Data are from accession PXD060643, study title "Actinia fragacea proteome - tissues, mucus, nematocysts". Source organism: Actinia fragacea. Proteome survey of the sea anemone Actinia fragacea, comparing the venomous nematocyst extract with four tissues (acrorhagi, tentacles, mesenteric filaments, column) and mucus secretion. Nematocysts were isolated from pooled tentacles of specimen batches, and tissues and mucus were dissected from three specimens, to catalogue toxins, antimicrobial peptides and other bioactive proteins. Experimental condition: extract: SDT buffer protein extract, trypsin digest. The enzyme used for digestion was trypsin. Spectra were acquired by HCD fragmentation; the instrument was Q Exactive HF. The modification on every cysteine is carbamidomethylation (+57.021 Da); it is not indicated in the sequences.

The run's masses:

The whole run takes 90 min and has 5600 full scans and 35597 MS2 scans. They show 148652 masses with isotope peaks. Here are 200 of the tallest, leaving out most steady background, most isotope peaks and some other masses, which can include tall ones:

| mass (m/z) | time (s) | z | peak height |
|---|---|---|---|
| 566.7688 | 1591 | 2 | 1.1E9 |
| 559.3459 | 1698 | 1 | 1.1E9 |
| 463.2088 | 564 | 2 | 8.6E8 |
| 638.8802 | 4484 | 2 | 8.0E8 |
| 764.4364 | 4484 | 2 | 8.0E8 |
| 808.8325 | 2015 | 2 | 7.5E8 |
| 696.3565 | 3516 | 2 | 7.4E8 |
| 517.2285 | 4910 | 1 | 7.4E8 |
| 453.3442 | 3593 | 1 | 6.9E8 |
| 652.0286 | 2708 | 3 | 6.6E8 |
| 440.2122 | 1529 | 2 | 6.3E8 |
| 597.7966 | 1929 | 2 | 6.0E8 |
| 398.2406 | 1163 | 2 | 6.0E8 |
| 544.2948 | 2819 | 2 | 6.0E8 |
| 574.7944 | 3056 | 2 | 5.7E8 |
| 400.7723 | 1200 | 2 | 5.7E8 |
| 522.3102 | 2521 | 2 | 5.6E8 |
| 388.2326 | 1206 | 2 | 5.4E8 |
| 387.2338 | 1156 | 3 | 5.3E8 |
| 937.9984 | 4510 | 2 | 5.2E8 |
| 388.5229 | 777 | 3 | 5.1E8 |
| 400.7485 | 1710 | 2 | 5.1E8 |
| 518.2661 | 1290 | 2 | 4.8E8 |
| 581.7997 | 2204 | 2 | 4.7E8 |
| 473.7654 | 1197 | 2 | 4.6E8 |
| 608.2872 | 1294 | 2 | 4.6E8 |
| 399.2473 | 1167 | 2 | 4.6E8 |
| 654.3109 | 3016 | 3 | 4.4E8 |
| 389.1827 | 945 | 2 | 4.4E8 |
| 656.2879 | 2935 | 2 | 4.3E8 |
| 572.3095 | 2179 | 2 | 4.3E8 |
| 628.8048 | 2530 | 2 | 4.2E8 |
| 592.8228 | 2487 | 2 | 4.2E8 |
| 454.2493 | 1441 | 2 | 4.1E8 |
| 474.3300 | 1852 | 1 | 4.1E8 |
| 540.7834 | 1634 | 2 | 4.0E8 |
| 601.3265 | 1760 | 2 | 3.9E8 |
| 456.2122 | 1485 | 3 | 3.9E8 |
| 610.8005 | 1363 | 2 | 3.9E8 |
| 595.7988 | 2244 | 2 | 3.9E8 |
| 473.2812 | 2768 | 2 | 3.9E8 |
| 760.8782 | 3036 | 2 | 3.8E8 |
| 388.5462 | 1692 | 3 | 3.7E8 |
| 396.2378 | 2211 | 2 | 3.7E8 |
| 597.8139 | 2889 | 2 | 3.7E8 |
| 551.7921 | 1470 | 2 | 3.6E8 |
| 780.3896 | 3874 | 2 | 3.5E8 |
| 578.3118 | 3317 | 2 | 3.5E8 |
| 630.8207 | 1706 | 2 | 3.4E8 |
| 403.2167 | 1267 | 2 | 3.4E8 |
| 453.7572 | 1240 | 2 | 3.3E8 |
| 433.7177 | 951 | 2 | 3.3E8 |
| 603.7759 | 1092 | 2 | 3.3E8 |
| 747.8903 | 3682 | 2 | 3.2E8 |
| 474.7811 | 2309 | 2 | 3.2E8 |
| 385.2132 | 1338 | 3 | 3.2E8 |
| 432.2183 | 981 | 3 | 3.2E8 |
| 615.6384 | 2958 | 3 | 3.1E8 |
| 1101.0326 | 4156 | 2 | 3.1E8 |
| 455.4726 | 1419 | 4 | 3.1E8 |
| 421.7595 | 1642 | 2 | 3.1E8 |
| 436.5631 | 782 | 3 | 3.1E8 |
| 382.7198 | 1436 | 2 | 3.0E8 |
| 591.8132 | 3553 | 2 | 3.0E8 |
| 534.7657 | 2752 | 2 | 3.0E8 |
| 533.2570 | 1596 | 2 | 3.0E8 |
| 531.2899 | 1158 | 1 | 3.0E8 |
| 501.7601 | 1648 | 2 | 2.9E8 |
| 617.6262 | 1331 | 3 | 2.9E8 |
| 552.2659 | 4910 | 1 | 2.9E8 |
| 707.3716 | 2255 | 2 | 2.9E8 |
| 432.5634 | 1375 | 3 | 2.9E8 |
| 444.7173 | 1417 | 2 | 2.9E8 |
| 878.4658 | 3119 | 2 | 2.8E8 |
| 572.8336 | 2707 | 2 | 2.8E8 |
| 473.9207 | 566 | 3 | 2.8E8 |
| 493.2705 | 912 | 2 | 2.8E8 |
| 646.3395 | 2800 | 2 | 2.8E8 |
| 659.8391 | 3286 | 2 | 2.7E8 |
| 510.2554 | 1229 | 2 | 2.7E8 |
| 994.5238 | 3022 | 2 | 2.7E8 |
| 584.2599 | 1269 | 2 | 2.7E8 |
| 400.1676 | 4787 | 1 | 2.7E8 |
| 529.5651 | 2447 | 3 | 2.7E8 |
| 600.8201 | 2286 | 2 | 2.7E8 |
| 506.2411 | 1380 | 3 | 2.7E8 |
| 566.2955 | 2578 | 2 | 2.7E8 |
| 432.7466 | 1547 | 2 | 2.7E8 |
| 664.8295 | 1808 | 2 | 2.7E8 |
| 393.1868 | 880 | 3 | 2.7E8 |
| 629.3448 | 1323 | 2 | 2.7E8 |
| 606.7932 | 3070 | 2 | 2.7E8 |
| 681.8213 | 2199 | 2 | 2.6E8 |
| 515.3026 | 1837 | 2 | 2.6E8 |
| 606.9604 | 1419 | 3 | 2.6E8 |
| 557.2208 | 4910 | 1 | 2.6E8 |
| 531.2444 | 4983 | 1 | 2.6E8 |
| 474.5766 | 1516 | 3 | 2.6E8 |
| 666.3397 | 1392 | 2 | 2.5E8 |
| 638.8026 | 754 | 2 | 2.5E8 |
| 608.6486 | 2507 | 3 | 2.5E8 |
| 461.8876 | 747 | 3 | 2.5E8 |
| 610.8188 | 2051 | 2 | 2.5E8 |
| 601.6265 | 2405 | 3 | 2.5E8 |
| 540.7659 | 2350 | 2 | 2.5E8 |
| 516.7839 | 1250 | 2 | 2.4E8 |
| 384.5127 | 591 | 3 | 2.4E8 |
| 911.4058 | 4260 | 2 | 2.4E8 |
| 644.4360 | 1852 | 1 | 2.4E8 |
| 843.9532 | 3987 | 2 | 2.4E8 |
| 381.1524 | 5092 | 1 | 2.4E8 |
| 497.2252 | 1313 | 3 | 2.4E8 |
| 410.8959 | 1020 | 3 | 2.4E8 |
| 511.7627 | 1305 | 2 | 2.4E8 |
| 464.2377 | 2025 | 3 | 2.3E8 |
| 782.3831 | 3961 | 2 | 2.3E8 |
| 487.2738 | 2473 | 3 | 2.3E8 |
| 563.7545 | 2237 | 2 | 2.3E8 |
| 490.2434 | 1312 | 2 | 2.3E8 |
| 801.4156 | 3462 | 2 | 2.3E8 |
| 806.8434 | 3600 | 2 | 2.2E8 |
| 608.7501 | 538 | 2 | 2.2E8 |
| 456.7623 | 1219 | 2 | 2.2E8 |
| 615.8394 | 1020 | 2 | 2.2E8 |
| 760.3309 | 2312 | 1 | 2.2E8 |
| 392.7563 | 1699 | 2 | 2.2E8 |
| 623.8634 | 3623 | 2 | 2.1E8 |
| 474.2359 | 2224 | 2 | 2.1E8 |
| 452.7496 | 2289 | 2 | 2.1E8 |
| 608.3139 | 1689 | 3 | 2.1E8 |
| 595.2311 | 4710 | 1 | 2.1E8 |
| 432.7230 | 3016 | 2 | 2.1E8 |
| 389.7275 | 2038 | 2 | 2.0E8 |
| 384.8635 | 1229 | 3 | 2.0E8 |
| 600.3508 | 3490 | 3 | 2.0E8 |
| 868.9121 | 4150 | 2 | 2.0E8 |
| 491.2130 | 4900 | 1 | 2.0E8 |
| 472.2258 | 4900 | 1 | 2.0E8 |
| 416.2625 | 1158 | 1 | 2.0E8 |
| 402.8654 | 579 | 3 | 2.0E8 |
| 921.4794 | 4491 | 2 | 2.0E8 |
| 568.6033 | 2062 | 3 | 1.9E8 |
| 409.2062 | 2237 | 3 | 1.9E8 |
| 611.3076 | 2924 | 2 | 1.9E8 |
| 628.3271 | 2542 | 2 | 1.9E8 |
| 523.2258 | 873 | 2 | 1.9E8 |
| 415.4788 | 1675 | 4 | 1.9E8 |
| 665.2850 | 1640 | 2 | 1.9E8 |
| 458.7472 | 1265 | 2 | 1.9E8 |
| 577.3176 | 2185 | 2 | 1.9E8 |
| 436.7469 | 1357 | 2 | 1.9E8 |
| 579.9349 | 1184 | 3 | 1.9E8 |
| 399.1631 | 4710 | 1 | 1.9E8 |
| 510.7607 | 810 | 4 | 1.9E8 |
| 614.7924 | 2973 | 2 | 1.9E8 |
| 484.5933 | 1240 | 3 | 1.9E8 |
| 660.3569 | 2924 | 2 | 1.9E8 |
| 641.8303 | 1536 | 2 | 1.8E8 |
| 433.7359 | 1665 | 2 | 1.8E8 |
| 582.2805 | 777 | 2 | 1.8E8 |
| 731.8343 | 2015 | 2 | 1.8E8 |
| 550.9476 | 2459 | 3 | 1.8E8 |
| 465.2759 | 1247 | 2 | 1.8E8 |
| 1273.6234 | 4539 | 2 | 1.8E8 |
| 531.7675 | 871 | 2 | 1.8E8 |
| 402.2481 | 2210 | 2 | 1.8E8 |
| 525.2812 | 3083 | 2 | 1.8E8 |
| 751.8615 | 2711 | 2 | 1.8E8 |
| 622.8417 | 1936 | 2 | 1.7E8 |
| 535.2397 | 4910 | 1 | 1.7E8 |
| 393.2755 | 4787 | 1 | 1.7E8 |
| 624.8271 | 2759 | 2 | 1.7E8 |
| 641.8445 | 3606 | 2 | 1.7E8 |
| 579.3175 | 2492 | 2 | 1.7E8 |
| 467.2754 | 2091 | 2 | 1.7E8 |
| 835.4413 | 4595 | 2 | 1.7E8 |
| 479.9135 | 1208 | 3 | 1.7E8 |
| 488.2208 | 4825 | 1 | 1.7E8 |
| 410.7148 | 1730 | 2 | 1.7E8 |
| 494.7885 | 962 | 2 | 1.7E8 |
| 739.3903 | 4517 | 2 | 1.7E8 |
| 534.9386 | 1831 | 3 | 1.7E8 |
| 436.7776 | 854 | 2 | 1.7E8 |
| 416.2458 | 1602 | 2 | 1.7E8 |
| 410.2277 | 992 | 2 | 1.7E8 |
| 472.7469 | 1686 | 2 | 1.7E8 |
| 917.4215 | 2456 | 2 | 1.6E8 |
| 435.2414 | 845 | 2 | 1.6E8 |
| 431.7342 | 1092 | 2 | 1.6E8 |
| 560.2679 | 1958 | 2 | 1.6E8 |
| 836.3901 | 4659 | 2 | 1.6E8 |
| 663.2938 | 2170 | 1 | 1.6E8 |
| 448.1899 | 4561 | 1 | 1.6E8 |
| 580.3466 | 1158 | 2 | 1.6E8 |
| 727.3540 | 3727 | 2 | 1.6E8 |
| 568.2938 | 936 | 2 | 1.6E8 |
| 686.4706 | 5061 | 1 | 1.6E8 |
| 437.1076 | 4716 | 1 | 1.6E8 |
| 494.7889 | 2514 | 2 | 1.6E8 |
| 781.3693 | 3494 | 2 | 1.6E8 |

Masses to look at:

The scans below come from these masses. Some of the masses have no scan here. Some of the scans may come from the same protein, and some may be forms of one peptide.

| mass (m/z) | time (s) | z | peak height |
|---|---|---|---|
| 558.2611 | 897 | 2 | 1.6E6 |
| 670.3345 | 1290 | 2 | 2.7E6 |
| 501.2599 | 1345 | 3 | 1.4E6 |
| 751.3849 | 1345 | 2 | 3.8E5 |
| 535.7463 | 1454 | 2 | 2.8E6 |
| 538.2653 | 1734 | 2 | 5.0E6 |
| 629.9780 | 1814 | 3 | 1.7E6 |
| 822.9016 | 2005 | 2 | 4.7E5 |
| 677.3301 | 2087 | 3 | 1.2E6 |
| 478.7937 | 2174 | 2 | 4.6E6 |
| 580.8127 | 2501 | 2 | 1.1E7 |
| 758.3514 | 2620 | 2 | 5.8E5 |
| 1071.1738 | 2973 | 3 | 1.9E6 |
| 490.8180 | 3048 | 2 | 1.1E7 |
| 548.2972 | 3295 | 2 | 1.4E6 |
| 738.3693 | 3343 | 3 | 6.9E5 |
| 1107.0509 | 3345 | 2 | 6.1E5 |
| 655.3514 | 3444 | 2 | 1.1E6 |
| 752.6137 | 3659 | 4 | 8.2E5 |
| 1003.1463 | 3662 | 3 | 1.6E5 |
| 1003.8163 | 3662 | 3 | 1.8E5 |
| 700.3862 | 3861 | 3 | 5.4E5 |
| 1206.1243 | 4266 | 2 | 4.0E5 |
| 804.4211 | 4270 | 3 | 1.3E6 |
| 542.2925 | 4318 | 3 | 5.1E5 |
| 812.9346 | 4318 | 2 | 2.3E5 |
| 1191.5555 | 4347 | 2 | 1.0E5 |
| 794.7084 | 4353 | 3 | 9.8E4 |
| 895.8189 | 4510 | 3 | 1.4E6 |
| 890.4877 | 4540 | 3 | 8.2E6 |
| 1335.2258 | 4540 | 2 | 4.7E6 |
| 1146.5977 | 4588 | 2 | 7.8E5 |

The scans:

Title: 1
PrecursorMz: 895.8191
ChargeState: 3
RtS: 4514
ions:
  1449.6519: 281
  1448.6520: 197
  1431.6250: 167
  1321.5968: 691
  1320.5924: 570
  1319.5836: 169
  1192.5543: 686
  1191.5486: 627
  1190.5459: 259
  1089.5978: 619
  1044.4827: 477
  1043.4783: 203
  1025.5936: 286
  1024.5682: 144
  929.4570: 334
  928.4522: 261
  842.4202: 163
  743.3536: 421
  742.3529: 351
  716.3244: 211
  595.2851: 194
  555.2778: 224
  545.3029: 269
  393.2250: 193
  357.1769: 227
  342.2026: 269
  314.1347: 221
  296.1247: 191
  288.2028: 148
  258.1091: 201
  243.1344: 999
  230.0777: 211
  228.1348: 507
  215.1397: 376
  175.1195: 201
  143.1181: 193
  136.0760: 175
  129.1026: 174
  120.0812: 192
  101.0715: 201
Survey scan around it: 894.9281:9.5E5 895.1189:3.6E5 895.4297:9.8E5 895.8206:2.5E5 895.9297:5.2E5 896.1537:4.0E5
Identified fragments: 101.0715 imm. Q; 129.1026 y1-H2O; 342.2026 b3; 545.3029 y11²⁺; 1024.5682 b10-H2O; 1025.5936 y11-CH4SO; 1089.5978 y11
Match: VLEAVQTTTVPSEIQPLLM[Oxidation]GLAGSSK
Confidence: 60%
Runners-up: anything else - 40%
Protein: Aminopeptidase N-like (LOC116293747, A0A6P8HWU7, Actinia tenebrosa), if the peptide is right

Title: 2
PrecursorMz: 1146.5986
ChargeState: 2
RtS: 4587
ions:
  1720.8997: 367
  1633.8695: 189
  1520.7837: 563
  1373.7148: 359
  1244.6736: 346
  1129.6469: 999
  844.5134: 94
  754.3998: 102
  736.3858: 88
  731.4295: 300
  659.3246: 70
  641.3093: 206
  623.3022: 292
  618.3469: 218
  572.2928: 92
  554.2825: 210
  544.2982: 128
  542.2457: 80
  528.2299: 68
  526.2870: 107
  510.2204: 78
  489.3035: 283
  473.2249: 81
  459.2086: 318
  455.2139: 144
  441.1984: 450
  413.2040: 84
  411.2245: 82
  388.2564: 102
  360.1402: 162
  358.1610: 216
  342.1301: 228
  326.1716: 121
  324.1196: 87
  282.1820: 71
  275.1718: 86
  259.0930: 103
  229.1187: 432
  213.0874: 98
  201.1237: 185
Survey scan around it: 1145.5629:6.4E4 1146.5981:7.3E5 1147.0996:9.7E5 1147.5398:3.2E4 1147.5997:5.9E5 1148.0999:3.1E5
Identified fragments: 201.1237 a2; 213.0874 internal-DP; 229.1187 b2; 259.0930 internal-EE; 275.1718 y2; 324.1196 internal-EDP-H2O; 342.1301 internal-EDP; 358.1610 b3; 360.1402 internal-EET; 388.2564 y3; 441.1984 b4-H2O; 459.2086 b4; 473.2249 internal-EETI; 489.3035 y4; 544.2982 a5; 554.2825 b5-H2O; 572.2928 b5; 618.3469 y5; 641.3093 b6-H2O; 659.3246 b6; 731.4295 y6; 754.3998 b7-H2O; 844.5134 y7; 1129.6469 y10; 1244.6736 y11; 1373.7148 y12; 1520.7837 y13; 1633.8695 y14; 1720.8997 y15
Match: VEETISLFEDPSTILETLQK
Confidence: 99%
Protein: Nesprin-1-like (LOC116308019, A0A6P8J3K3, Actinia tenebrosa)

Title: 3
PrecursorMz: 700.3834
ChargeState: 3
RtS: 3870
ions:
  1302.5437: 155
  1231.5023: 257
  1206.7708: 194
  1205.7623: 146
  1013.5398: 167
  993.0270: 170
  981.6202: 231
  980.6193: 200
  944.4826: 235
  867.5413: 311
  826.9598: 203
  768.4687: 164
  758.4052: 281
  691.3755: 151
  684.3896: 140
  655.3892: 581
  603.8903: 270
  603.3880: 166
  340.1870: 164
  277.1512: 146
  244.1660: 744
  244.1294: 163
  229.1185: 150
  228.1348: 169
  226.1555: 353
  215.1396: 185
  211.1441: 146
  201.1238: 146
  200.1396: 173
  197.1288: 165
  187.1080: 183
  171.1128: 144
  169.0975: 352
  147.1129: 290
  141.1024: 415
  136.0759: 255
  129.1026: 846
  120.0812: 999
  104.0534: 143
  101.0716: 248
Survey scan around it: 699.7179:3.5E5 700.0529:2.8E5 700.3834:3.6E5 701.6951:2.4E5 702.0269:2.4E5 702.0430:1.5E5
Identified fragments: 101.0716 imm. Q; 120.0812 imm. F; 171.1128 b2; 603.3880 y11²⁺; 603.8903 y11²⁺ isotope; 655.3892 y6; 768.4687 y7; 867.5413 y8; 980.6193 y9; 981.6202 y9 isotope; 1205.7623 y11; 1206.7708 y11 isotope
Match: LGFQSEDDPKIVLPNIVGR at M+2
Confidence: 70%
Runners-up: LGFQ[Deamidated]SEDDPKIVLPNIVGR at M+1 - 20%
Protein: Actin-like (LOC116303049, A0A6P8IPH7, Actinia tenebrosa)

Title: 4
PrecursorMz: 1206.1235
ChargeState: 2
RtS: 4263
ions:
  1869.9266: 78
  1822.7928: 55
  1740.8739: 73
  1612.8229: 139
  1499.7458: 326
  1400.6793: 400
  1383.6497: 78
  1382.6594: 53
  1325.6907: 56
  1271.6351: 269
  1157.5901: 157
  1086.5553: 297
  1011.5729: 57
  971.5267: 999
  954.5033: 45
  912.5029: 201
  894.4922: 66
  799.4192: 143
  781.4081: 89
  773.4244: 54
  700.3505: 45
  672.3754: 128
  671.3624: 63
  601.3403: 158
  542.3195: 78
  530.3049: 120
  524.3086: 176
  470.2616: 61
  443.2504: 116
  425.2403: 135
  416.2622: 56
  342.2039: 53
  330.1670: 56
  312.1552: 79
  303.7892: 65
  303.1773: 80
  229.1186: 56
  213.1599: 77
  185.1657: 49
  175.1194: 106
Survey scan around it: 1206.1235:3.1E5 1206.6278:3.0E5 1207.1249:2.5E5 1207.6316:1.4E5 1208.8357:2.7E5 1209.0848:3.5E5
Identified fragments: 175.1194 y1; 185.1657 a2; 213.1599 b2; 229.1186 internal-VE; 303.1773 y2; 312.1552 internal-VET-H2O; 330.1670 internal-VET; 342.2039 b3; 416.2622 y3; 425.2403 b4-H2O; 443.2504 b4; 470.2616 internal-VEQL; 524.3086 b5-H2O; 530.3049 y4; 542.3195 b5; 601.3403 y5; 671.3624 b6; 672.3754 y6; 773.4244 y7; 781.4081 b7-H2O; 799.4192 b7; 894.4922 b8-H2O; 912.5029 b8; 954.5033 y9-NH3; 971.5267 y9; 1011.5729 b9; 1086.5553 y10; 1157.5901 y11; 1271.6351 y12; 1325.6907 b12; 1382.6594 y13-H2O; 1383.6497 y13-NH3; 1400.6793 y13; 1499.7458 y14; 1612.8229 y15; 1740.8739 y16; 1869.9266 y17
Match: IVETVEQLVENADPTTAANLQR
Confidence: 99%
Protein: Nesprin-1-like (LOC116308019, A0A6P8J3K3, Actinia tenebrosa)

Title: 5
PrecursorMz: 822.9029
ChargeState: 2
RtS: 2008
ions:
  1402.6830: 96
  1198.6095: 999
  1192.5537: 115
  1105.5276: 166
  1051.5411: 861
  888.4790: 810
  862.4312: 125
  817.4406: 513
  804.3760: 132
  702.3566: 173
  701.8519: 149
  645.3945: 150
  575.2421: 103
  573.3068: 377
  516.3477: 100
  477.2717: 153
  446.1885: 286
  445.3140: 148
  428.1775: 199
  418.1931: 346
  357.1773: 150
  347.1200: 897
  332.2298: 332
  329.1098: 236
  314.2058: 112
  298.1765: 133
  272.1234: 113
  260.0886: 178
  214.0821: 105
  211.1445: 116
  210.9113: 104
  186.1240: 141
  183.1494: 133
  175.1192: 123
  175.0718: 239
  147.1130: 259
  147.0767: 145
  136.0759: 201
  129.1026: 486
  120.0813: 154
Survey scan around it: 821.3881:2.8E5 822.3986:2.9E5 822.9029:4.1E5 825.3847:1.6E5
Identified fragments: 120.0813 imm. F; 129.1026 y1-H2O; 136.0759 imm. Y; 147.0767 a2; 147.1130 y1; 175.0718 b2; 186.1240 internal-GK; 214.0821 b3-H2O; 260.0886 internal-SGD; 272.1234 internal-GDV; 329.1098 b4-H2O; 332.2298 y3; 347.1200 b4; 418.1931 a5; 428.1775 b5-H2O; 445.3140 y4; 446.1885 b5; 516.3477 y5; 575.2421 b6-H2O; 645.3945 y6; 817.4406 y8; 888.4790 y9; 1051.5411 y10; 1198.6095 y11
Match: SSGDVFYAGDEAIGKK at M+1
Confidence: 99%
Protein: Actin-like (LOC116303049, A0A6P8IPH7, Actinia tenebrosa)

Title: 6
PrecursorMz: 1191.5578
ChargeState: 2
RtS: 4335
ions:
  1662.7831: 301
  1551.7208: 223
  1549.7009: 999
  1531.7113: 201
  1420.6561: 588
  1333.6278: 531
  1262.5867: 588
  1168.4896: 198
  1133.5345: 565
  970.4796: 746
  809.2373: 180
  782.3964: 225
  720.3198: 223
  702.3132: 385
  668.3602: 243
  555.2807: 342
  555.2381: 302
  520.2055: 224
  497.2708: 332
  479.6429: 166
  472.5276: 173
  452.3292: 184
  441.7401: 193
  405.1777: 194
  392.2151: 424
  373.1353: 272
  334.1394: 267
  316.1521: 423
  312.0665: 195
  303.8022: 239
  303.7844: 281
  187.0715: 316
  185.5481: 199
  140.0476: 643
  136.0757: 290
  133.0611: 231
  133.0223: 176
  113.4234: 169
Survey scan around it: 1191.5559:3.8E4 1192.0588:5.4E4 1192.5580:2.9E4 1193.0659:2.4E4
Identified fragments: 136.0757 imm. Y; 187.0715 internal-DA; 316.1521 b3; 334.1394 internal-GEF; 373.1353 internal-DAGE; 392.2151 y4; 405.1777 internal-AGEF; 555.2381 b6-H2O; 555.2807 y5; 668.3602 y6; 702.3132 b7-H2O; 720.3198 b7; 782.3964 y7; 970.4796 y9; 1133.5345 y10; 1262.5867 y11; 1333.6278 y12; 1420.6561 y13; 1549.7009 y14; 1662.7831 y15
Match: SIDAGEFIESAEYSTNLYGTSK
Confidence: 99%
Protein: guanylate kinase (LOC116288068, A0A6P8H575, Actinia tenebrosa)

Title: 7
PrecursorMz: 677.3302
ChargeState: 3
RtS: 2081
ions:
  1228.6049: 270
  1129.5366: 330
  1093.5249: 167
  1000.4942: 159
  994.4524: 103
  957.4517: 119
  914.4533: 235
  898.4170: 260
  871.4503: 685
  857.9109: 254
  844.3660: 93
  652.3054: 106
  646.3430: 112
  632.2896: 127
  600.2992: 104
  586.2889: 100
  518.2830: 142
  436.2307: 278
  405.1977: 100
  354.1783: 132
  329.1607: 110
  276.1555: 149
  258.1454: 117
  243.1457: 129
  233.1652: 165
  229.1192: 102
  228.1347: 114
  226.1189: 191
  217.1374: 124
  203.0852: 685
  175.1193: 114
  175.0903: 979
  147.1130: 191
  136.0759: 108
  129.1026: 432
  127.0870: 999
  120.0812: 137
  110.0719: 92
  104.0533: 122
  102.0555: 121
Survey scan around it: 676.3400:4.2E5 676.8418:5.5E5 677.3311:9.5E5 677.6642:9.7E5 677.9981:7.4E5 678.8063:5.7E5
Identified fragments: 102.0555 imm. E; 104.0533 imm. M; 129.1026 y1-H2O; 147.1130 y1; 175.0903 a2; 203.0852 b2; 226.1189 internal-PQ; 229.1192 internal-ID; 243.1457 internal-NK; 258.1454 y2-H2O; 276.1555 y2; 354.1783 internal-PQQ; 405.1977 y3; 436.2307 y7²⁺; 518.2830 y4; 646.3430 y5; 857.9109 y14²⁺; 871.4503 y7; 914.4533 y15²⁺; 1000.4942 y8; 1129.5366 y9; 1228.6049 y10
Match: AMIDENKVEEPQQLEEK
Confidence: 99%
Protein: Nesprin-1-like (LOC116308019, A0A6P8J3K3, Actinia tenebrosa)

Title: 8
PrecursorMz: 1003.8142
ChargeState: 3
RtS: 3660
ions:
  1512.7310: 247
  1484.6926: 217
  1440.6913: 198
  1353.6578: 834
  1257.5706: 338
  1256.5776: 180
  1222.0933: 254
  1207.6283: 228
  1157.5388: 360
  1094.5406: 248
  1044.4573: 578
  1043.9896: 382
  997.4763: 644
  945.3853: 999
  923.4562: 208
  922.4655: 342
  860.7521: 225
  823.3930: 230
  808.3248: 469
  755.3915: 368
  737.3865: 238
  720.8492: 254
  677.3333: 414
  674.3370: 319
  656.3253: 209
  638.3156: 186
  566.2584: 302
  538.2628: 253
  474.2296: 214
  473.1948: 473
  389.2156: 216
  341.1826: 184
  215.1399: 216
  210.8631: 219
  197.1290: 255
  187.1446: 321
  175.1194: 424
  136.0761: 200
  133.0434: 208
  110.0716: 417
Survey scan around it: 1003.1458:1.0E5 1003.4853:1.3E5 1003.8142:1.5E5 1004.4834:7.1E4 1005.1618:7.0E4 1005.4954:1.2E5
Identified fragments: 110.0716 imm. H; 133.0434 imm. C(cam); 175.1194 y1; 197.1290 internal-PV; 215.1399 a2; 473.1948 y8²⁺; 474.2296 y4; 538.2628 a5; 566.2584 b5; 677.3333 y12²⁺; 720.8492 y13²⁺; 808.3248 y7; 823.3930 b8; 922.4655 b9; 945.3853 y8; 997.4763 precursor-NH3³⁺; 1044.4573 y9; 1094.5406 b11; 1157.5388 y10; 1207.6283 b12; 1353.6578 y12; 1440.6913 y13
Match: ELDAHSGLVTALCEASPVLVHSCSPSDR at M+2
Confidence: 90%
Protein: Nesprin-1-like (LOC116308019, A0A6P8J3K3, Actinia tenebrosa)

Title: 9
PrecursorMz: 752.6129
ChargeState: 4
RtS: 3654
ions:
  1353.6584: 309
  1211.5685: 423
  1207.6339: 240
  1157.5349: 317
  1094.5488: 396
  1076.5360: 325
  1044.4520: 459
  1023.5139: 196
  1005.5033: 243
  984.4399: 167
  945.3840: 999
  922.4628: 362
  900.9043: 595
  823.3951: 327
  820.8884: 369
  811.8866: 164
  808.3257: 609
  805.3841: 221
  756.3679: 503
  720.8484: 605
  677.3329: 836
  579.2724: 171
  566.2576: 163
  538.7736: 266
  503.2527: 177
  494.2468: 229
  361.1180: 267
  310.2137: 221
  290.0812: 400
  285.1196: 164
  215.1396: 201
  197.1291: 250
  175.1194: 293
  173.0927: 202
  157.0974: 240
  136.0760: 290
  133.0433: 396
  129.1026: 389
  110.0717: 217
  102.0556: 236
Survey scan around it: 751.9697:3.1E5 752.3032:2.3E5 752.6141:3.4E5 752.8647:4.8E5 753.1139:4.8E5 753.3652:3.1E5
Identified fragments: 102.0556 a1; 110.0717 imm. H; 133.0433 imm. C(cam); 173.0927 internal-TA; 175.1194 y1; 197.1291 internal-PV; 215.1396 a2; 290.0812 internal-CE; 310.2137 internal-PVL; 361.1180 internal-CEA; 503.2527 b10-H2O²⁺; 538.7736 b11-H2O²⁺; 566.2576 b5; 579.2724 y10²⁺; 677.3329 y12²⁺; 720.8484 y13²⁺; 756.3679 y14²⁺; 805.3841 b8-H2O; 808.3257 y7; 811.8866 y15-H2O²⁺; 820.8884 y15²⁺; 823.3951 b8; 900.9043 y16²⁺; 922.4628 b9; 945.3840 y8; 1005.5033 b10-H2O; 1023.5139 b10; 1044.4520 y9; 1076.5360 b11-H2O; 1094.5488 b11; 1157.5349 y10; 1207.6339 b12; 1353.6584 y12
Match: ELDAHSGLVTALCEASPVLVHSCSPSDR
Confidence: 99%
Protein: Nesprin-1-like (LOC116308019, A0A6P8J3K3, Actinia tenebrosa)

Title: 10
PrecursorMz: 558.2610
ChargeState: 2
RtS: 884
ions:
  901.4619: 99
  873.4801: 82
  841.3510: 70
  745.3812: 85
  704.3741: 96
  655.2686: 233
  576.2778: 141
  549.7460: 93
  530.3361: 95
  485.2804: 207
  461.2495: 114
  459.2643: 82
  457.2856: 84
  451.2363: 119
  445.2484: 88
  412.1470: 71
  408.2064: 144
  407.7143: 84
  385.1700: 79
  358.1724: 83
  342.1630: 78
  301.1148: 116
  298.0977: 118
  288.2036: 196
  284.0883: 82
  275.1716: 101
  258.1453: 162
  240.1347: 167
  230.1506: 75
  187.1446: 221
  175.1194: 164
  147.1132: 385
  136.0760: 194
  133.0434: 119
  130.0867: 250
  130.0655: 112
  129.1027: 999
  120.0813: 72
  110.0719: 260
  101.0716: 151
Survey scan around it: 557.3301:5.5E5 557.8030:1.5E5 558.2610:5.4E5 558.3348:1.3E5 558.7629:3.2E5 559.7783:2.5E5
Identified fragments: 101.0716 imm. Q; 129.1027 y1-H2O; 130.0867 y1-NH3; 147.1132 y1; 258.1453 y2-NH3; 275.1716 y2; 284.0883 b3; 301.1148 internal-GDQ; 407.7143 y6-H2O²⁺; 408.2064 y6-NH3²⁺; 412.1470 b4; 461.2495 y3; 549.7460 precursor-NH3²⁺; 576.2778 y4; 655.2686 b6; 704.3741 y5; 841.3510 b7
Match: [Gln->pyro-Glu]-QGDQKDWQK
Confidence: 99%
Protein: Aminopeptidase N-like (LOC116293747, A0A6P8HWU7, Actinia tenebrosa)

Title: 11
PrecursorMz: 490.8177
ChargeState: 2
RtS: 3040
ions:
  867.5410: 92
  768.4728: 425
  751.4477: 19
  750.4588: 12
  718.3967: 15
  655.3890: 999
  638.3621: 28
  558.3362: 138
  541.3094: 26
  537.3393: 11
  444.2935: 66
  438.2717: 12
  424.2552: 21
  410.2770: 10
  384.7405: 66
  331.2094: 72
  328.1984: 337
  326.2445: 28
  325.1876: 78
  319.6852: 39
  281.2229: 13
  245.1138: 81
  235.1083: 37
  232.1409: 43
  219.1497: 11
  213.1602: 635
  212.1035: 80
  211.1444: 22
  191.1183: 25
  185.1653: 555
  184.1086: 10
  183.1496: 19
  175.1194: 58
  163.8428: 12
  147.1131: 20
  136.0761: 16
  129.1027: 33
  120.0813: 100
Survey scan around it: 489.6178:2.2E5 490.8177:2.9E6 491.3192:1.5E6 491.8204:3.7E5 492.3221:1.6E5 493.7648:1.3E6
Identified fragments: 175.1194 y1; 183.1496 internal-LP-CO; 184.1086 internal-PN-CO; 185.1653 a2; 211.1444 internal-LP; 212.1035 internal-PN; 213.1602 b2; 232.1409 y2; 319.6852 y6-NH3²⁺; 325.1876 internal-LPN; 326.2445 b3; 328.1984 y6²⁺; 331.2094 y3; 384.7405 y7²⁺; 424.2552 internal-VLPN; 438.2717 internal-LPNI; 444.2935 y4; 537.3393 b5; 541.3094 y5-NH3; 558.3362 y5; 638.3621 y6-NH3; 655.3890 y6; 751.4477 y7-NH3; 768.4728 y7; 867.5410 y8
Match: IVLPNIVGR
Confidence: 99%
Protein: Actin-like (LOC116303049, A0A6P8IPH7, Actinia tenebrosa)

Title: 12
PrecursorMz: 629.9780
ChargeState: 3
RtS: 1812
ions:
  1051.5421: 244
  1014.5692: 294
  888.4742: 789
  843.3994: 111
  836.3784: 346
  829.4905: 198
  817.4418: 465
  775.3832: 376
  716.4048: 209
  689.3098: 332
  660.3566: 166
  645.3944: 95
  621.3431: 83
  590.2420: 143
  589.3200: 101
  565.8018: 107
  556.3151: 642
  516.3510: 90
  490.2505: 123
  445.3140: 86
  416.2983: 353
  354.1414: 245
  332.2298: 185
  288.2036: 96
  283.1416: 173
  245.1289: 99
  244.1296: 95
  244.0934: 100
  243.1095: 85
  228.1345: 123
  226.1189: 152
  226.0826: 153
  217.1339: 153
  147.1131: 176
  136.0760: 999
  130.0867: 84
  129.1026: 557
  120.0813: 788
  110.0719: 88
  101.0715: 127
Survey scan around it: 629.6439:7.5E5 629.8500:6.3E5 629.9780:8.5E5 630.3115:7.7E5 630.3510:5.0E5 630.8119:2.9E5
Identified fragments: 120.0813 imm. F; 129.1026 y1-H2O; 130.0867 y1-NH3; 136.0760 imm. Y; 147.1131 y1; 226.1189 b2-H2O; 244.0934 internal-AGD; 244.1296 b2; 332.2298 y3; 445.3140 y4; 516.3510 y5; 590.2420 b6; 645.3944 y6; 689.3098 b7; 817.4418 y8; 836.3784 b8; 888.4742 y9; 1051.5421 y10
Match: DKSSGDVFYAGDEAIGKK at M+1
Confidence: 99%
Protein: Actin-like (LOC116303049, A0A6P8IPH7, Actinia tenebrosa)

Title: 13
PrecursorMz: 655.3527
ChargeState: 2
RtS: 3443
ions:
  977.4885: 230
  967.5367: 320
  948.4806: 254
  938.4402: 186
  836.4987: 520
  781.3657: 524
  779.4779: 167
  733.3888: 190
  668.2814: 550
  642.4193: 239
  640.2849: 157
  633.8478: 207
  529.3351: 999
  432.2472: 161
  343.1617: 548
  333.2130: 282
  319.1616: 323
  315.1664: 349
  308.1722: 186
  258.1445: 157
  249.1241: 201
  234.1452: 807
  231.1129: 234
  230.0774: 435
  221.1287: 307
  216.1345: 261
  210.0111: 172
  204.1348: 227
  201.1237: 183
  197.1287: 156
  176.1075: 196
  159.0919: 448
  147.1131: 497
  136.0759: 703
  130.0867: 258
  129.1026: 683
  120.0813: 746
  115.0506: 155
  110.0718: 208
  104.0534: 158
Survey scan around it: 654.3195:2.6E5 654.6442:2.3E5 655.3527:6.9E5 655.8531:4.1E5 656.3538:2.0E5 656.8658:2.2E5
Identified fragments: 104.0534 imm. M; 110.0718 imm. H; 115.0506 b1; 129.1026 y1-H2O; 130.0867 y1-NH3; 147.1131 y1; 197.1287 internal-PV; 216.1345 y2-H2O; 230.0774 b2; 234.1452 y2; 308.1722 internal-GHL; 315.1664 a3; 333.2130 y3; 343.1617 b3; 529.3351 y5; 640.2849 a6; 642.4193 y6; 668.2814 b6; 779.4779 y7; 781.3657 b7; 836.4987 y8; 967.5367 y9; 977.4885 b9
Match: [Carbamyl]-ADLMGHLPVVSK
Confidence: 85%
Runners-up: anything else - 15%
Protein: Aminopeptidase N-like (LOC116293747, A0A6P8HWU7, Actinia tenebrosa)

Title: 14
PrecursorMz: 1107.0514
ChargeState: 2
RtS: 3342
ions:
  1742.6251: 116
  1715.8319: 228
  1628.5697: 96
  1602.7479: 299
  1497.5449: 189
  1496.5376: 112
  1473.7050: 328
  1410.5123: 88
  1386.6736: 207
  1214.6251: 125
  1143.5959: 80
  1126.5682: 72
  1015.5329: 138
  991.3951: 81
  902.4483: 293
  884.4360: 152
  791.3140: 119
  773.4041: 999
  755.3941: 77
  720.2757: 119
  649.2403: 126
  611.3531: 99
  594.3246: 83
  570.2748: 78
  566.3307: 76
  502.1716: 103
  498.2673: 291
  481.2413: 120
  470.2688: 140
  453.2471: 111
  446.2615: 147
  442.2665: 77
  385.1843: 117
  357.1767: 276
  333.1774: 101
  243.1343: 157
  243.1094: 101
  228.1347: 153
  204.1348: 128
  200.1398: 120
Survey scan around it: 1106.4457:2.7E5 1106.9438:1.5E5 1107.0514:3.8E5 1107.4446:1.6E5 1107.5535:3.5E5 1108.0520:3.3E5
Identified fragments: 200.1398 internal-NL-CO; 204.1348 y2; 228.1347 internal-NL; 243.1094 internal-QN; 243.1343 internal-LE; 333.1774 y3; 385.1843 b4; 446.2615 y4; 470.2688 a5; 481.2413 b5-NH3; 498.2673 b5; 570.2748 internal-PTELE; 594.3246 b6-NH3; 611.3531 b6; 755.3941 y7-H2O; 773.4041 y7; 902.4483 y8; 1015.5329 y9; 1126.5682 y10-NH3; 1143.5959 y10; 1214.6251 y11; 1386.6736 y13; 1473.7050 y14; 1602.7479 y15; 1715.8319 y16
Match: AAQNLLESGDAQIEPTELEGK
Confidence: 99%
Protein: Nesprin-1-like (LOC116308019, A0A6P8J3K3, Actinia tenebrosa)

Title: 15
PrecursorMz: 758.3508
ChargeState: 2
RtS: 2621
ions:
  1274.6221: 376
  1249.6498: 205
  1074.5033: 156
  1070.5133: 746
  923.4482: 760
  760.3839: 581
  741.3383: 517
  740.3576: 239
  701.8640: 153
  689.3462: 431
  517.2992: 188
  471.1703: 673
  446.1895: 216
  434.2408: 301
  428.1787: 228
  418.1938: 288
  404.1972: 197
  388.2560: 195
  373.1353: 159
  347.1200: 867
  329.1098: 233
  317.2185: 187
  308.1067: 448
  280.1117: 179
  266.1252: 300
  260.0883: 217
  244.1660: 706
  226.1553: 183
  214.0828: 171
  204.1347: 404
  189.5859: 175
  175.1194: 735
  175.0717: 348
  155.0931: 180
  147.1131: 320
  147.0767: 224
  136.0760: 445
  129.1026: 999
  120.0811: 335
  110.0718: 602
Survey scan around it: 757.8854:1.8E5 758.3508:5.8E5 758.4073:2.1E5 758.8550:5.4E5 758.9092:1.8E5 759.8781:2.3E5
Identified fragments: 120.0811 imm. F; 129.1026 y1-H2O; 136.0760 imm. Y; 147.0767 a2; 147.1131 y1; 175.0717 b2; 204.1347 y2; 214.0828 b3-H2O; 260.0883 internal-SGD; 317.2185 y3; 329.1098 b4-H2O; 347.1200 b4; 373.1353 internal-AGDE; 388.2560 y4; 418.1938 a5; 428.1787 b5-H2O; 446.1895 b5; 517.2992 y5; 689.3462 y7; 760.3839 y8; 923.4482 y9; 1070.5133 y10
Match: SSGDVFYAGDEAIGK
Confidence: 99%
Protein: Actin-like (LOC116303049, A0A6P8IPH7, Actinia tenebrosa)

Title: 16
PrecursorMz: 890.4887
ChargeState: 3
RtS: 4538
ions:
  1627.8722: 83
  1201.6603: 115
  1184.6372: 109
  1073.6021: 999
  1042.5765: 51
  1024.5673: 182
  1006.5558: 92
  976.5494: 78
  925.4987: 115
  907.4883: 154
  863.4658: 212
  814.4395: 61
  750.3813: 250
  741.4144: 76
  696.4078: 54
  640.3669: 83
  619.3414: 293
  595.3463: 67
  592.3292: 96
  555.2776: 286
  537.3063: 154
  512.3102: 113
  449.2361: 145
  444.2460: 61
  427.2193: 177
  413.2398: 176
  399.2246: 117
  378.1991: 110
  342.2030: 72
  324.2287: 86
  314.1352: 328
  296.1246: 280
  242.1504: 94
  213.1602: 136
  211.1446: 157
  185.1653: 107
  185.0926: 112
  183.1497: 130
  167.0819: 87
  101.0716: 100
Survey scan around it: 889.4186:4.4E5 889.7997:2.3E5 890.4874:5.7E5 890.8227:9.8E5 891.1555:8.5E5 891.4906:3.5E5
Identified fragments: 101.0716 imm. Q; 167.0819 internal-PS-H2O; 183.1497 internal-PL-CO; 185.0926 internal-PS; 185.1653 a2; 211.1446 internal-PL; 213.1602 b2; 242.1504 internal-IQ; 296.1246 internal-PSE-H2O; 314.1352 internal-PSE; 324.2287 internal-PLL; 342.2030 b3; 378.1991 y4; 399.2246 internal-TTVP; 413.2398 b4; 427.2193 internal-PSEI; 449.2361 y5; 512.3102 b5; 537.3063 y11²⁺; 555.2776 internal-PSEIQ; 592.3292 y12-H2O²⁺; 619.3414 y7; 640.3669 b6; 741.4144 b7; 750.3813 y8; 814.4395 y16²⁺; 863.4658 y9; 925.4987 b9-H2O; 976.5494 y10; 1024.5673 b10-H2O; 1042.5765 b10; 1073.6021 y11; 1184.6372 y12-NH3; 1201.6603 y12; 1627.8722 y16
Match: VLEAVQTTTVPSEIQPLLMGLAGSSK
Confidence: 99%
Protein: Aminopeptidase N-like (LOC116293747, A0A6P8HWU7, Actinia tenebrosa)

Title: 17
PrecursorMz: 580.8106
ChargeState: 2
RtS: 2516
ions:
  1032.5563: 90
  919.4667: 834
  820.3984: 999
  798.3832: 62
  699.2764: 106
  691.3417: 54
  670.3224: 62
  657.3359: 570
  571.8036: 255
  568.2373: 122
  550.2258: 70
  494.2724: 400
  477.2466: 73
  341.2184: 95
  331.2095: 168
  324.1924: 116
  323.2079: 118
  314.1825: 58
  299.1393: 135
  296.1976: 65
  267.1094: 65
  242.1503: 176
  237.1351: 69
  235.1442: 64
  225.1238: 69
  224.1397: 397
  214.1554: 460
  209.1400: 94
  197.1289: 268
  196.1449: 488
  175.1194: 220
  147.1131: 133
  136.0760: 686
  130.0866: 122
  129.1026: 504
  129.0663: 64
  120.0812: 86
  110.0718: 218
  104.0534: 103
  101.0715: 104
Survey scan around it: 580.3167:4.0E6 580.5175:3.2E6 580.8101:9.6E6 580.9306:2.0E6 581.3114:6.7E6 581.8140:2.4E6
Identified fragments: 101.0715 a1; 136.0760 imm. Y; 175.1194 y1; 214.1554 a2; 224.1397 b2-H2O; 225.1238 b2-NH3; 242.1503 b2; 314.1825 y3-NH3; 323.2079 b3-H2O; 324.1924 b3-NH3; 331.2095 y3; 341.2184 b3; 477.2466 y4-NH3; 494.2724 y4; 571.8036 precursor-H2O²⁺; 657.3359 y5; 820.3984 y6; 919.4667 y7; 1032.5563 y8
Match: QLVYYYGVR
Confidence: 99%
Protein: Aminopeptidase N-like (LOC116293747, A0A6P8HWU7, Actinia tenebrosa)

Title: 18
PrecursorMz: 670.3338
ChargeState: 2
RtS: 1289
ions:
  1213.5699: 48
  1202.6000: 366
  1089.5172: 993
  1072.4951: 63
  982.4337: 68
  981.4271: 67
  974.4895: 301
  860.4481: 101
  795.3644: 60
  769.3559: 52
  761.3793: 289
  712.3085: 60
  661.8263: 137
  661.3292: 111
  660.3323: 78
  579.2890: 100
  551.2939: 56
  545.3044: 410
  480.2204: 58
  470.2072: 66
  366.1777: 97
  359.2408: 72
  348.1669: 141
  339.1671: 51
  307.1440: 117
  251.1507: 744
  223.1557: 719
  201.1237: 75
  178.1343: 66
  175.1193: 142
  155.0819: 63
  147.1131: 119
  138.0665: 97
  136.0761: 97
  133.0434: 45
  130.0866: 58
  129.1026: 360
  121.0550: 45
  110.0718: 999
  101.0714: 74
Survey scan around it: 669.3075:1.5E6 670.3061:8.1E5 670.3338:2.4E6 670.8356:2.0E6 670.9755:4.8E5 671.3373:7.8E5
Identified fragments: none
Match: unassigned

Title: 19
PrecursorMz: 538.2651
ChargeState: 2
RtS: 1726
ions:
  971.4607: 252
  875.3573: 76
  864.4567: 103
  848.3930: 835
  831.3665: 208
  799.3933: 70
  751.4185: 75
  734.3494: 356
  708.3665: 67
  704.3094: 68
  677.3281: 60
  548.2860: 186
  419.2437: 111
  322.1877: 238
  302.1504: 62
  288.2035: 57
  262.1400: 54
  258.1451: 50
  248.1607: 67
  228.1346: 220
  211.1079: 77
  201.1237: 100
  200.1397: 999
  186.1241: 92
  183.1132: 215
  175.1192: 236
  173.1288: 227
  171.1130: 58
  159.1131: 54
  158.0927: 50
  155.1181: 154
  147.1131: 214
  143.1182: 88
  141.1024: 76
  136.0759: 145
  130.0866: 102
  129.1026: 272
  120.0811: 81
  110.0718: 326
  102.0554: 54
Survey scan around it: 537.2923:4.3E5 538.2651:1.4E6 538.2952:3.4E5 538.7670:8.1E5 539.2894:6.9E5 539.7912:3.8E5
Identified fragments: 102.0554 imm. E; 158.0927 y1-NH3; 175.1192 y1; 200.1397 a2; 211.1079 b2-NH3; 228.1346 b2; 288.2035 y2; 419.2437 y3; 548.2860 y4; 677.3281 y5; 734.3494 y6; 831.3665 y7-NH3; 848.3930 y7
Match: NLNGEEMLR
Confidence: 99%
Protein: Aminopeptidase N-like (LOC116293747, A0A6P8HWU7, Actinia tenebrosa)

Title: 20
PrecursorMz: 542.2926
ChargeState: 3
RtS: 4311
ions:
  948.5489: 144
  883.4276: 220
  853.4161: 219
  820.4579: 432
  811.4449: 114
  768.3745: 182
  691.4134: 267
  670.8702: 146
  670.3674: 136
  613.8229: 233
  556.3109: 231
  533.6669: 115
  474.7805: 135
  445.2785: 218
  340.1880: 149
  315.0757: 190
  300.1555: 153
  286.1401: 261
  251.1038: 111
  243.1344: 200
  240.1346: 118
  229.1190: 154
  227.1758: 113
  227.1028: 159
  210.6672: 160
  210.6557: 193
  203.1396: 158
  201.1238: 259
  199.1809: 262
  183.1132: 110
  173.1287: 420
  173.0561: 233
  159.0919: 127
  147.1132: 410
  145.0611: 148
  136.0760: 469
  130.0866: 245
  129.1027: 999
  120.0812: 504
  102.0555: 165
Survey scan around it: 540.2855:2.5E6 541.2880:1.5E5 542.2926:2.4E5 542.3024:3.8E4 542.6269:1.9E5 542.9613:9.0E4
Identified fragments: 102.0555 imm. E; 120.0812 imm. F; 129.1027 y1-H2O; 130.0866 y1-NH3; 136.0760 imm. Y; 145.0611 a2; 147.1132 y1; 173.0561 b2; 199.1809 internal-LI-CO; 201.1238 internal-ID-CO; 227.1758 internal-LI; 229.1190 internal-ID; 286.1401 b3; 445.2785 y4; 474.7805 y8²⁺; 556.3109 y9²⁺; 613.8229 y10²⁺; 670.3674 y11²⁺; 670.8702 y11²⁺ isotope; 691.4134 y6; 820.4579 y7; 948.5489 y8
Match: DGLIDYKEFVNALK
Confidence: 99%
Protein: Nesprin-1-like (LOC116308019, A0A6P8J3K3, Actinia tenebrosa)

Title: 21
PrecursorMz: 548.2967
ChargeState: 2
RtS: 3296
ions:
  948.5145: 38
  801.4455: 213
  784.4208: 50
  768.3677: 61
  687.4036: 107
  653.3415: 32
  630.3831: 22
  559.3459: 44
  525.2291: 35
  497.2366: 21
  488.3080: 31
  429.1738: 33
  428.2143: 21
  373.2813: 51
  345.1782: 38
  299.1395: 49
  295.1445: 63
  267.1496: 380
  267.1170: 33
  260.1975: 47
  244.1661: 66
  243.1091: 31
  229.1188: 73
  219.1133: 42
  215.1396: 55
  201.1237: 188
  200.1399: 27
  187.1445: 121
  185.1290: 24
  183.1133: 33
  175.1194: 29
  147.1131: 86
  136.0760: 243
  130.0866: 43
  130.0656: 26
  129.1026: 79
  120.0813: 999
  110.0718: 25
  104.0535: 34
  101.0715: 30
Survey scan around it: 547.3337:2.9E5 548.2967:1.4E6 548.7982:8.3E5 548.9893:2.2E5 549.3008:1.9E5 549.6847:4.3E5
Identified fragments: 120.0813 imm. F; 129.1026 y1-H2O; 130.0866 y1-NH3; 147.1131 y1; 201.1237 internal-DL-CO; 229.1188 internal-DL; 243.1091 internal-NGA; 260.1975 y2; 267.1496 a2; 295.1445 b2; 373.2813 y3; 488.3080 y4; 559.3459 y5; 630.3831 y6; 687.4036 y7; 784.4208 y8-NH3; 801.4455 y8; 948.5145 y9
Match: FFNGAADLLK
Confidence: 99%
Protein: Nesprin-1-like (LOC116308019, A0A6P8J3K3, Actinia tenebrosa)

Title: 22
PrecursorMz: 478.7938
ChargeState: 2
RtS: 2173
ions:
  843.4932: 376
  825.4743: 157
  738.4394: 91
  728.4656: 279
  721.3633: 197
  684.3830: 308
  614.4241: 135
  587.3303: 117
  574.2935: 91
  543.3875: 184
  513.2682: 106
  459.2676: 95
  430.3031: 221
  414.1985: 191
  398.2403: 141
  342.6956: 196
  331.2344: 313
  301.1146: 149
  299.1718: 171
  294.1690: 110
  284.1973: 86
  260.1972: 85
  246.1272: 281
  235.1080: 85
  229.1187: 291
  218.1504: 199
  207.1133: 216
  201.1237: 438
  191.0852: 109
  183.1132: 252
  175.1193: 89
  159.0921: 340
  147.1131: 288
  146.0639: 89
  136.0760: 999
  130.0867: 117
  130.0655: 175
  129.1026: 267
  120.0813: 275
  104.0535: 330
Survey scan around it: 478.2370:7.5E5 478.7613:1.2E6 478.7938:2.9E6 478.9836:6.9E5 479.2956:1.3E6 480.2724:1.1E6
Identified fragments: 129.1026 y1-H2O; 130.0867 y1-NH3; 147.1131 y1; 201.1237 a2; 218.1504 y2; 229.1187 b2; 284.1973 internal-ALV; 299.1718 internal-NAL; 301.1146 internal-DNA; 331.2344 y3; 398.2403 internal-NALV; 414.1985 b4; 430.3031 y4; 543.3875 y5; 614.4241 y6; 728.4656 y7; 843.4932 y8
Match: LDNALVLAK
Confidence: 99%
Protein: Nesprin-1-like (LOC116308019, A0A6P8J3K3, Actinia tenebrosa)

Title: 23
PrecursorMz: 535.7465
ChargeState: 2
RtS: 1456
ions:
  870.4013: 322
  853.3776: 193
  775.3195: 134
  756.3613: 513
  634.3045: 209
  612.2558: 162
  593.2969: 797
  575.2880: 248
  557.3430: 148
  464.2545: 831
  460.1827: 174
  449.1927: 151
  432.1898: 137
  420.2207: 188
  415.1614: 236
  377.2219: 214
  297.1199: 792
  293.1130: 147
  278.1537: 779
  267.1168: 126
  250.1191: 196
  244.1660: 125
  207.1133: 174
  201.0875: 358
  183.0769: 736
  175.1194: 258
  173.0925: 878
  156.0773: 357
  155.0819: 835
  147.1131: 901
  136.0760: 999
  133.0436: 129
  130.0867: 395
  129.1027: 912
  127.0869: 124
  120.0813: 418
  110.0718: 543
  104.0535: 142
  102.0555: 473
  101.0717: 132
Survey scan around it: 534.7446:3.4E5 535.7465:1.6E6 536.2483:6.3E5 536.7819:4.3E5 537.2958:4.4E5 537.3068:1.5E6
Identified fragments: 102.0555 a1; 104.0535 imm. M; 129.1027 y1-H2O; 130.0867 y1-NH3; 136.0760 imm. Y; 147.1131 y1; 173.0925 a2; 183.0769 b2-H2O; 201.0875 b2; 278.1537 y2; 293.1130 internal-YE; 297.1199 b3-H2O; 377.2219 y3; 460.1827 b4-H2O; 464.2545 y4; 575.2880 y5-H2O; 593.2969 y5; 756.3613 y6; 775.3195 b7-H2O; 853.3776 y7-NH3; 870.4013 y7
Match: EANYESVMK
Confidence: 99%
Protein: Nesprin-1-like (LOC116308019, A0A6P8J3K3, Actinia tenebrosa)

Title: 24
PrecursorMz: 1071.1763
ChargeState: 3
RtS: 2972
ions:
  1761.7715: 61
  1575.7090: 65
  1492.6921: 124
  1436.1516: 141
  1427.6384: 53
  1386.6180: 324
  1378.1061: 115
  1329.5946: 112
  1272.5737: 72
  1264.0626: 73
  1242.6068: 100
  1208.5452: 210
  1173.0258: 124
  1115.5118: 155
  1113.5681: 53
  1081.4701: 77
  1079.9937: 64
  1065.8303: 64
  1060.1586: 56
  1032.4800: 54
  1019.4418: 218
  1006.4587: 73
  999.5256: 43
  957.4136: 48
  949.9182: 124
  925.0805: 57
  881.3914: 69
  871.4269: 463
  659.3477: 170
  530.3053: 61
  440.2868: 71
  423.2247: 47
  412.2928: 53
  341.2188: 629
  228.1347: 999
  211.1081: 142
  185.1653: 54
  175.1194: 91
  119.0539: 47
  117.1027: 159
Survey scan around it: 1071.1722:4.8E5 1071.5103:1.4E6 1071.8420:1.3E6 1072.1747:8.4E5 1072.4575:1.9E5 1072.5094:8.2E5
Identified fragments: none
Match: unidentified

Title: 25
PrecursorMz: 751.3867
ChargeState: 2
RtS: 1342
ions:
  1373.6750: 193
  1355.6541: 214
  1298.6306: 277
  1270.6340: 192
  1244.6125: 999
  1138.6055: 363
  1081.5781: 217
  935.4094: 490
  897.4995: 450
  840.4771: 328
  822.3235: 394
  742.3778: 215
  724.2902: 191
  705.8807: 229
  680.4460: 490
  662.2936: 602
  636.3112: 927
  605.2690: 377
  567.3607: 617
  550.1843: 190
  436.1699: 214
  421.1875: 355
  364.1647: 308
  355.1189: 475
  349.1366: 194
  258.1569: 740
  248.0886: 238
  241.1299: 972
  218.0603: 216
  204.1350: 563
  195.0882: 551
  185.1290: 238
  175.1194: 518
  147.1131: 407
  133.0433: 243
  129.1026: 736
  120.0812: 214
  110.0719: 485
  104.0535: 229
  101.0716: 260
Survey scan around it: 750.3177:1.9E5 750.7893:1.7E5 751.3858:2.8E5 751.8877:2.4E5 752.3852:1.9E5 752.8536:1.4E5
Identified fragments: 129.1026 y1-H2O; 133.0433 imm. C(cam); 147.1131 y1; 204.1350 y2; 218.0603 internal-CG; 241.1299 b2-NH3; 258.1569 b2; 364.1647 y3; 421.1875 y4; 567.3607 b5; 605.2690 y6; 662.2936 y7; 680.4460 b6; 742.3778 precursor-H2O²⁺; 822.3235 y8; 840.4771 b7; 897.4995 b8; 935.4094 y9; 1081.5781 b10; 1138.6055 b11; 1244.6125 y12; 1270.6340 a12; 1298.6306 b12; 1355.6541 b13
Match: TRPLVLCGPSGCGK
Confidence: 99%
Protein: guanylate kinase (LOC116288068, A0A6P8H575, Actinia tenebrosa)

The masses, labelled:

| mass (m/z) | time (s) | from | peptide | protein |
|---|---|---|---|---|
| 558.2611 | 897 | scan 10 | [Gln->pyro-Glu]-QGDQKDWQK | Aminopeptidase N-like (A0A6P8HWU7) |
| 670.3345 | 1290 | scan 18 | not assigned | - |
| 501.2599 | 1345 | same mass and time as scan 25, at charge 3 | TRPLVLCGPSGCGK | guanylate kinase (A0A6P8H575) |
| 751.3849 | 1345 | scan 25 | TRPLVLCGPSGCGK | guanylate kinase (A0A6P8H575) |
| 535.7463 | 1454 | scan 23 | EANYESVMK | Nesprin-1-like (A0A6P8J3K3) |
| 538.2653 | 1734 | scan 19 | NLNGEEMLR | Aminopeptidase N-like (A0A6P8HWU7) |
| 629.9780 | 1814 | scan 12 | DKSSGDVFYAGDEAIGKK at M+1 | Actin-like (A0A6P8IPH7) |
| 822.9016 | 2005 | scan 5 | SSGDVFYAGDEAIGKK at M+1 | Actin-like (A0A6P8IPH7) |
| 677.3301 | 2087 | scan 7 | AMIDENKVEEPQQLEEK | Nesprin-1-like (A0A6P8J3K3) |
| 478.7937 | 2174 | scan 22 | LDNALVLAK | Nesprin-1-like (A0A6P8J3K3) |
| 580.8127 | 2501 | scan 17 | QLVYYYGVR | Aminopeptidase N-like (A0A6P8HWU7) |
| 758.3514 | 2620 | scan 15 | SSGDVFYAGDEAIGK | Actin-like (A0A6P8IPH7) |
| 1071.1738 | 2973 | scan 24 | not assigned | - |
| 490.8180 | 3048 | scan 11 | IVLPNIVGR | Actin-like (A0A6P8IPH7) |
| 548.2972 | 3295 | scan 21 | FFNGAADLLK | Nesprin-1-like (A0A6P8J3K3) |
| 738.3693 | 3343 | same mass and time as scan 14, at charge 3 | AAQNLLESGDAQIEPTELEGK | Nesprin-1-like (A0A6P8J3K3) |
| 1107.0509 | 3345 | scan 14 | AAQNLLESGDAQIEPTELEGK | Nesprin-1-like (A0A6P8J3K3) |
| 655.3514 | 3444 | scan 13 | [Carbamyl]-ADLMGHLPVVSK | Aminopeptidase N-like (A0A6P8HWU7) |
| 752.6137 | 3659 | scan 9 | ELDAHSGLVTALCEASPVLVHSCSPSDR | Nesprin-1-like (A0A6P8J3K3) |
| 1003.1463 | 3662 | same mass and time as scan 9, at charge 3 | ELDAHSGLVTALCEASPVLVHSCSPSDR | Nesprin-1-like (A0A6P8J3K3) |
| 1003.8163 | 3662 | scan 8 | ELDAHSGLVTALCEASPVLVHSCSPSDR at M+2 | Nesprin-1-like (A0A6P8J3K3) |
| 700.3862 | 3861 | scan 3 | LGFQSEDDPKIVLPNIVGR at M+2 (uncertain) | Actin-like (A0A6P8IPH7) |
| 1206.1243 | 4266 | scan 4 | IVETVEQLVENADPTTAANLQR | Nesprin-1-like (A0A6P8J3K3) |
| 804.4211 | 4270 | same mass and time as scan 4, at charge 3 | IVETVEQLVENADPTTAANLQR | Nesprin-1-like (A0A6P8J3K3) |
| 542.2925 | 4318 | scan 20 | DGLIDYKEFVNALK | Nesprin-1-like (A0A6P8J3K3) |
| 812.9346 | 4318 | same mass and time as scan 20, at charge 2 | DGLIDYKEFVNALK | Nesprin-1-like (A0A6P8J3K3) |
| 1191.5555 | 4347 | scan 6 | SIDAGEFIESAEYSTNLYGTSK | guanylate kinase (A0A6P8H575) |
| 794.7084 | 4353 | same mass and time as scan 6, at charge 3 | SIDAGEFIESAEYSTNLYGTSK | guanylate kinase (A0A6P8H575) |
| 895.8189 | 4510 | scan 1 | VLEAVQTTTVPSEIQPLLM[Oxidation]GLAGSSK (uncertain) | Aminopeptidase N-like (A0A6P8HWU7), if the peptide is right |
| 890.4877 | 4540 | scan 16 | VLEAVQTTTVPSEIQPLLMGLAGSSK | Aminopeptidase N-like (A0A6P8HWU7) |
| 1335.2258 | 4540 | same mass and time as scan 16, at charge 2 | VLEAVQTTTVPSEIQPLLMGLAGSSK | Aminopeptidase N-like (A0A6P8HWU7) |
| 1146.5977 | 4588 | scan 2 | VEETISLFEDPSTILETLQK | Nesprin-1-like (A0A6P8J3K3) |

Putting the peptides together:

- Scans 2, 4, 7, 8, 9, 14, 20, 21, 22 and 23: 9 peptides of Nesprin-1-like (LOC116308019, A0A6P8J3K3, Actinia tenebrosa). These scans cover residues 11675-11702, 11909-11929, 12016-12037, 12084-12103, 12179-12188, 12337-12345, 12349-12365, 12387-12395 and 12743-12756 of its 13081 residues.
- Scans 3, 5, 11, 12 and 15: 5 peptides of Actin-like (LOC116303049, A0A6P8IPH7, Actinia tenebrosa). These scans cover residues 15-51 of its 350 residues.
- Scans 6 and 25: 2 peptides of guanylate kinase (LOC116288068, A0A6P8H575, Actinia tenebrosa). These scans cover residues 1170-1183 and 1230-1251 of its 1359 residues.
- Scans 10, 13, 16, 17 and 19: 5 peptides of Aminopeptidase N-like (LOC116293747, A0A6P8HWU7, Actinia tenebrosa). These scans cover residues 15-58, 106-117 and 135-143 of its 187 residues. Scan 1 may belong here too.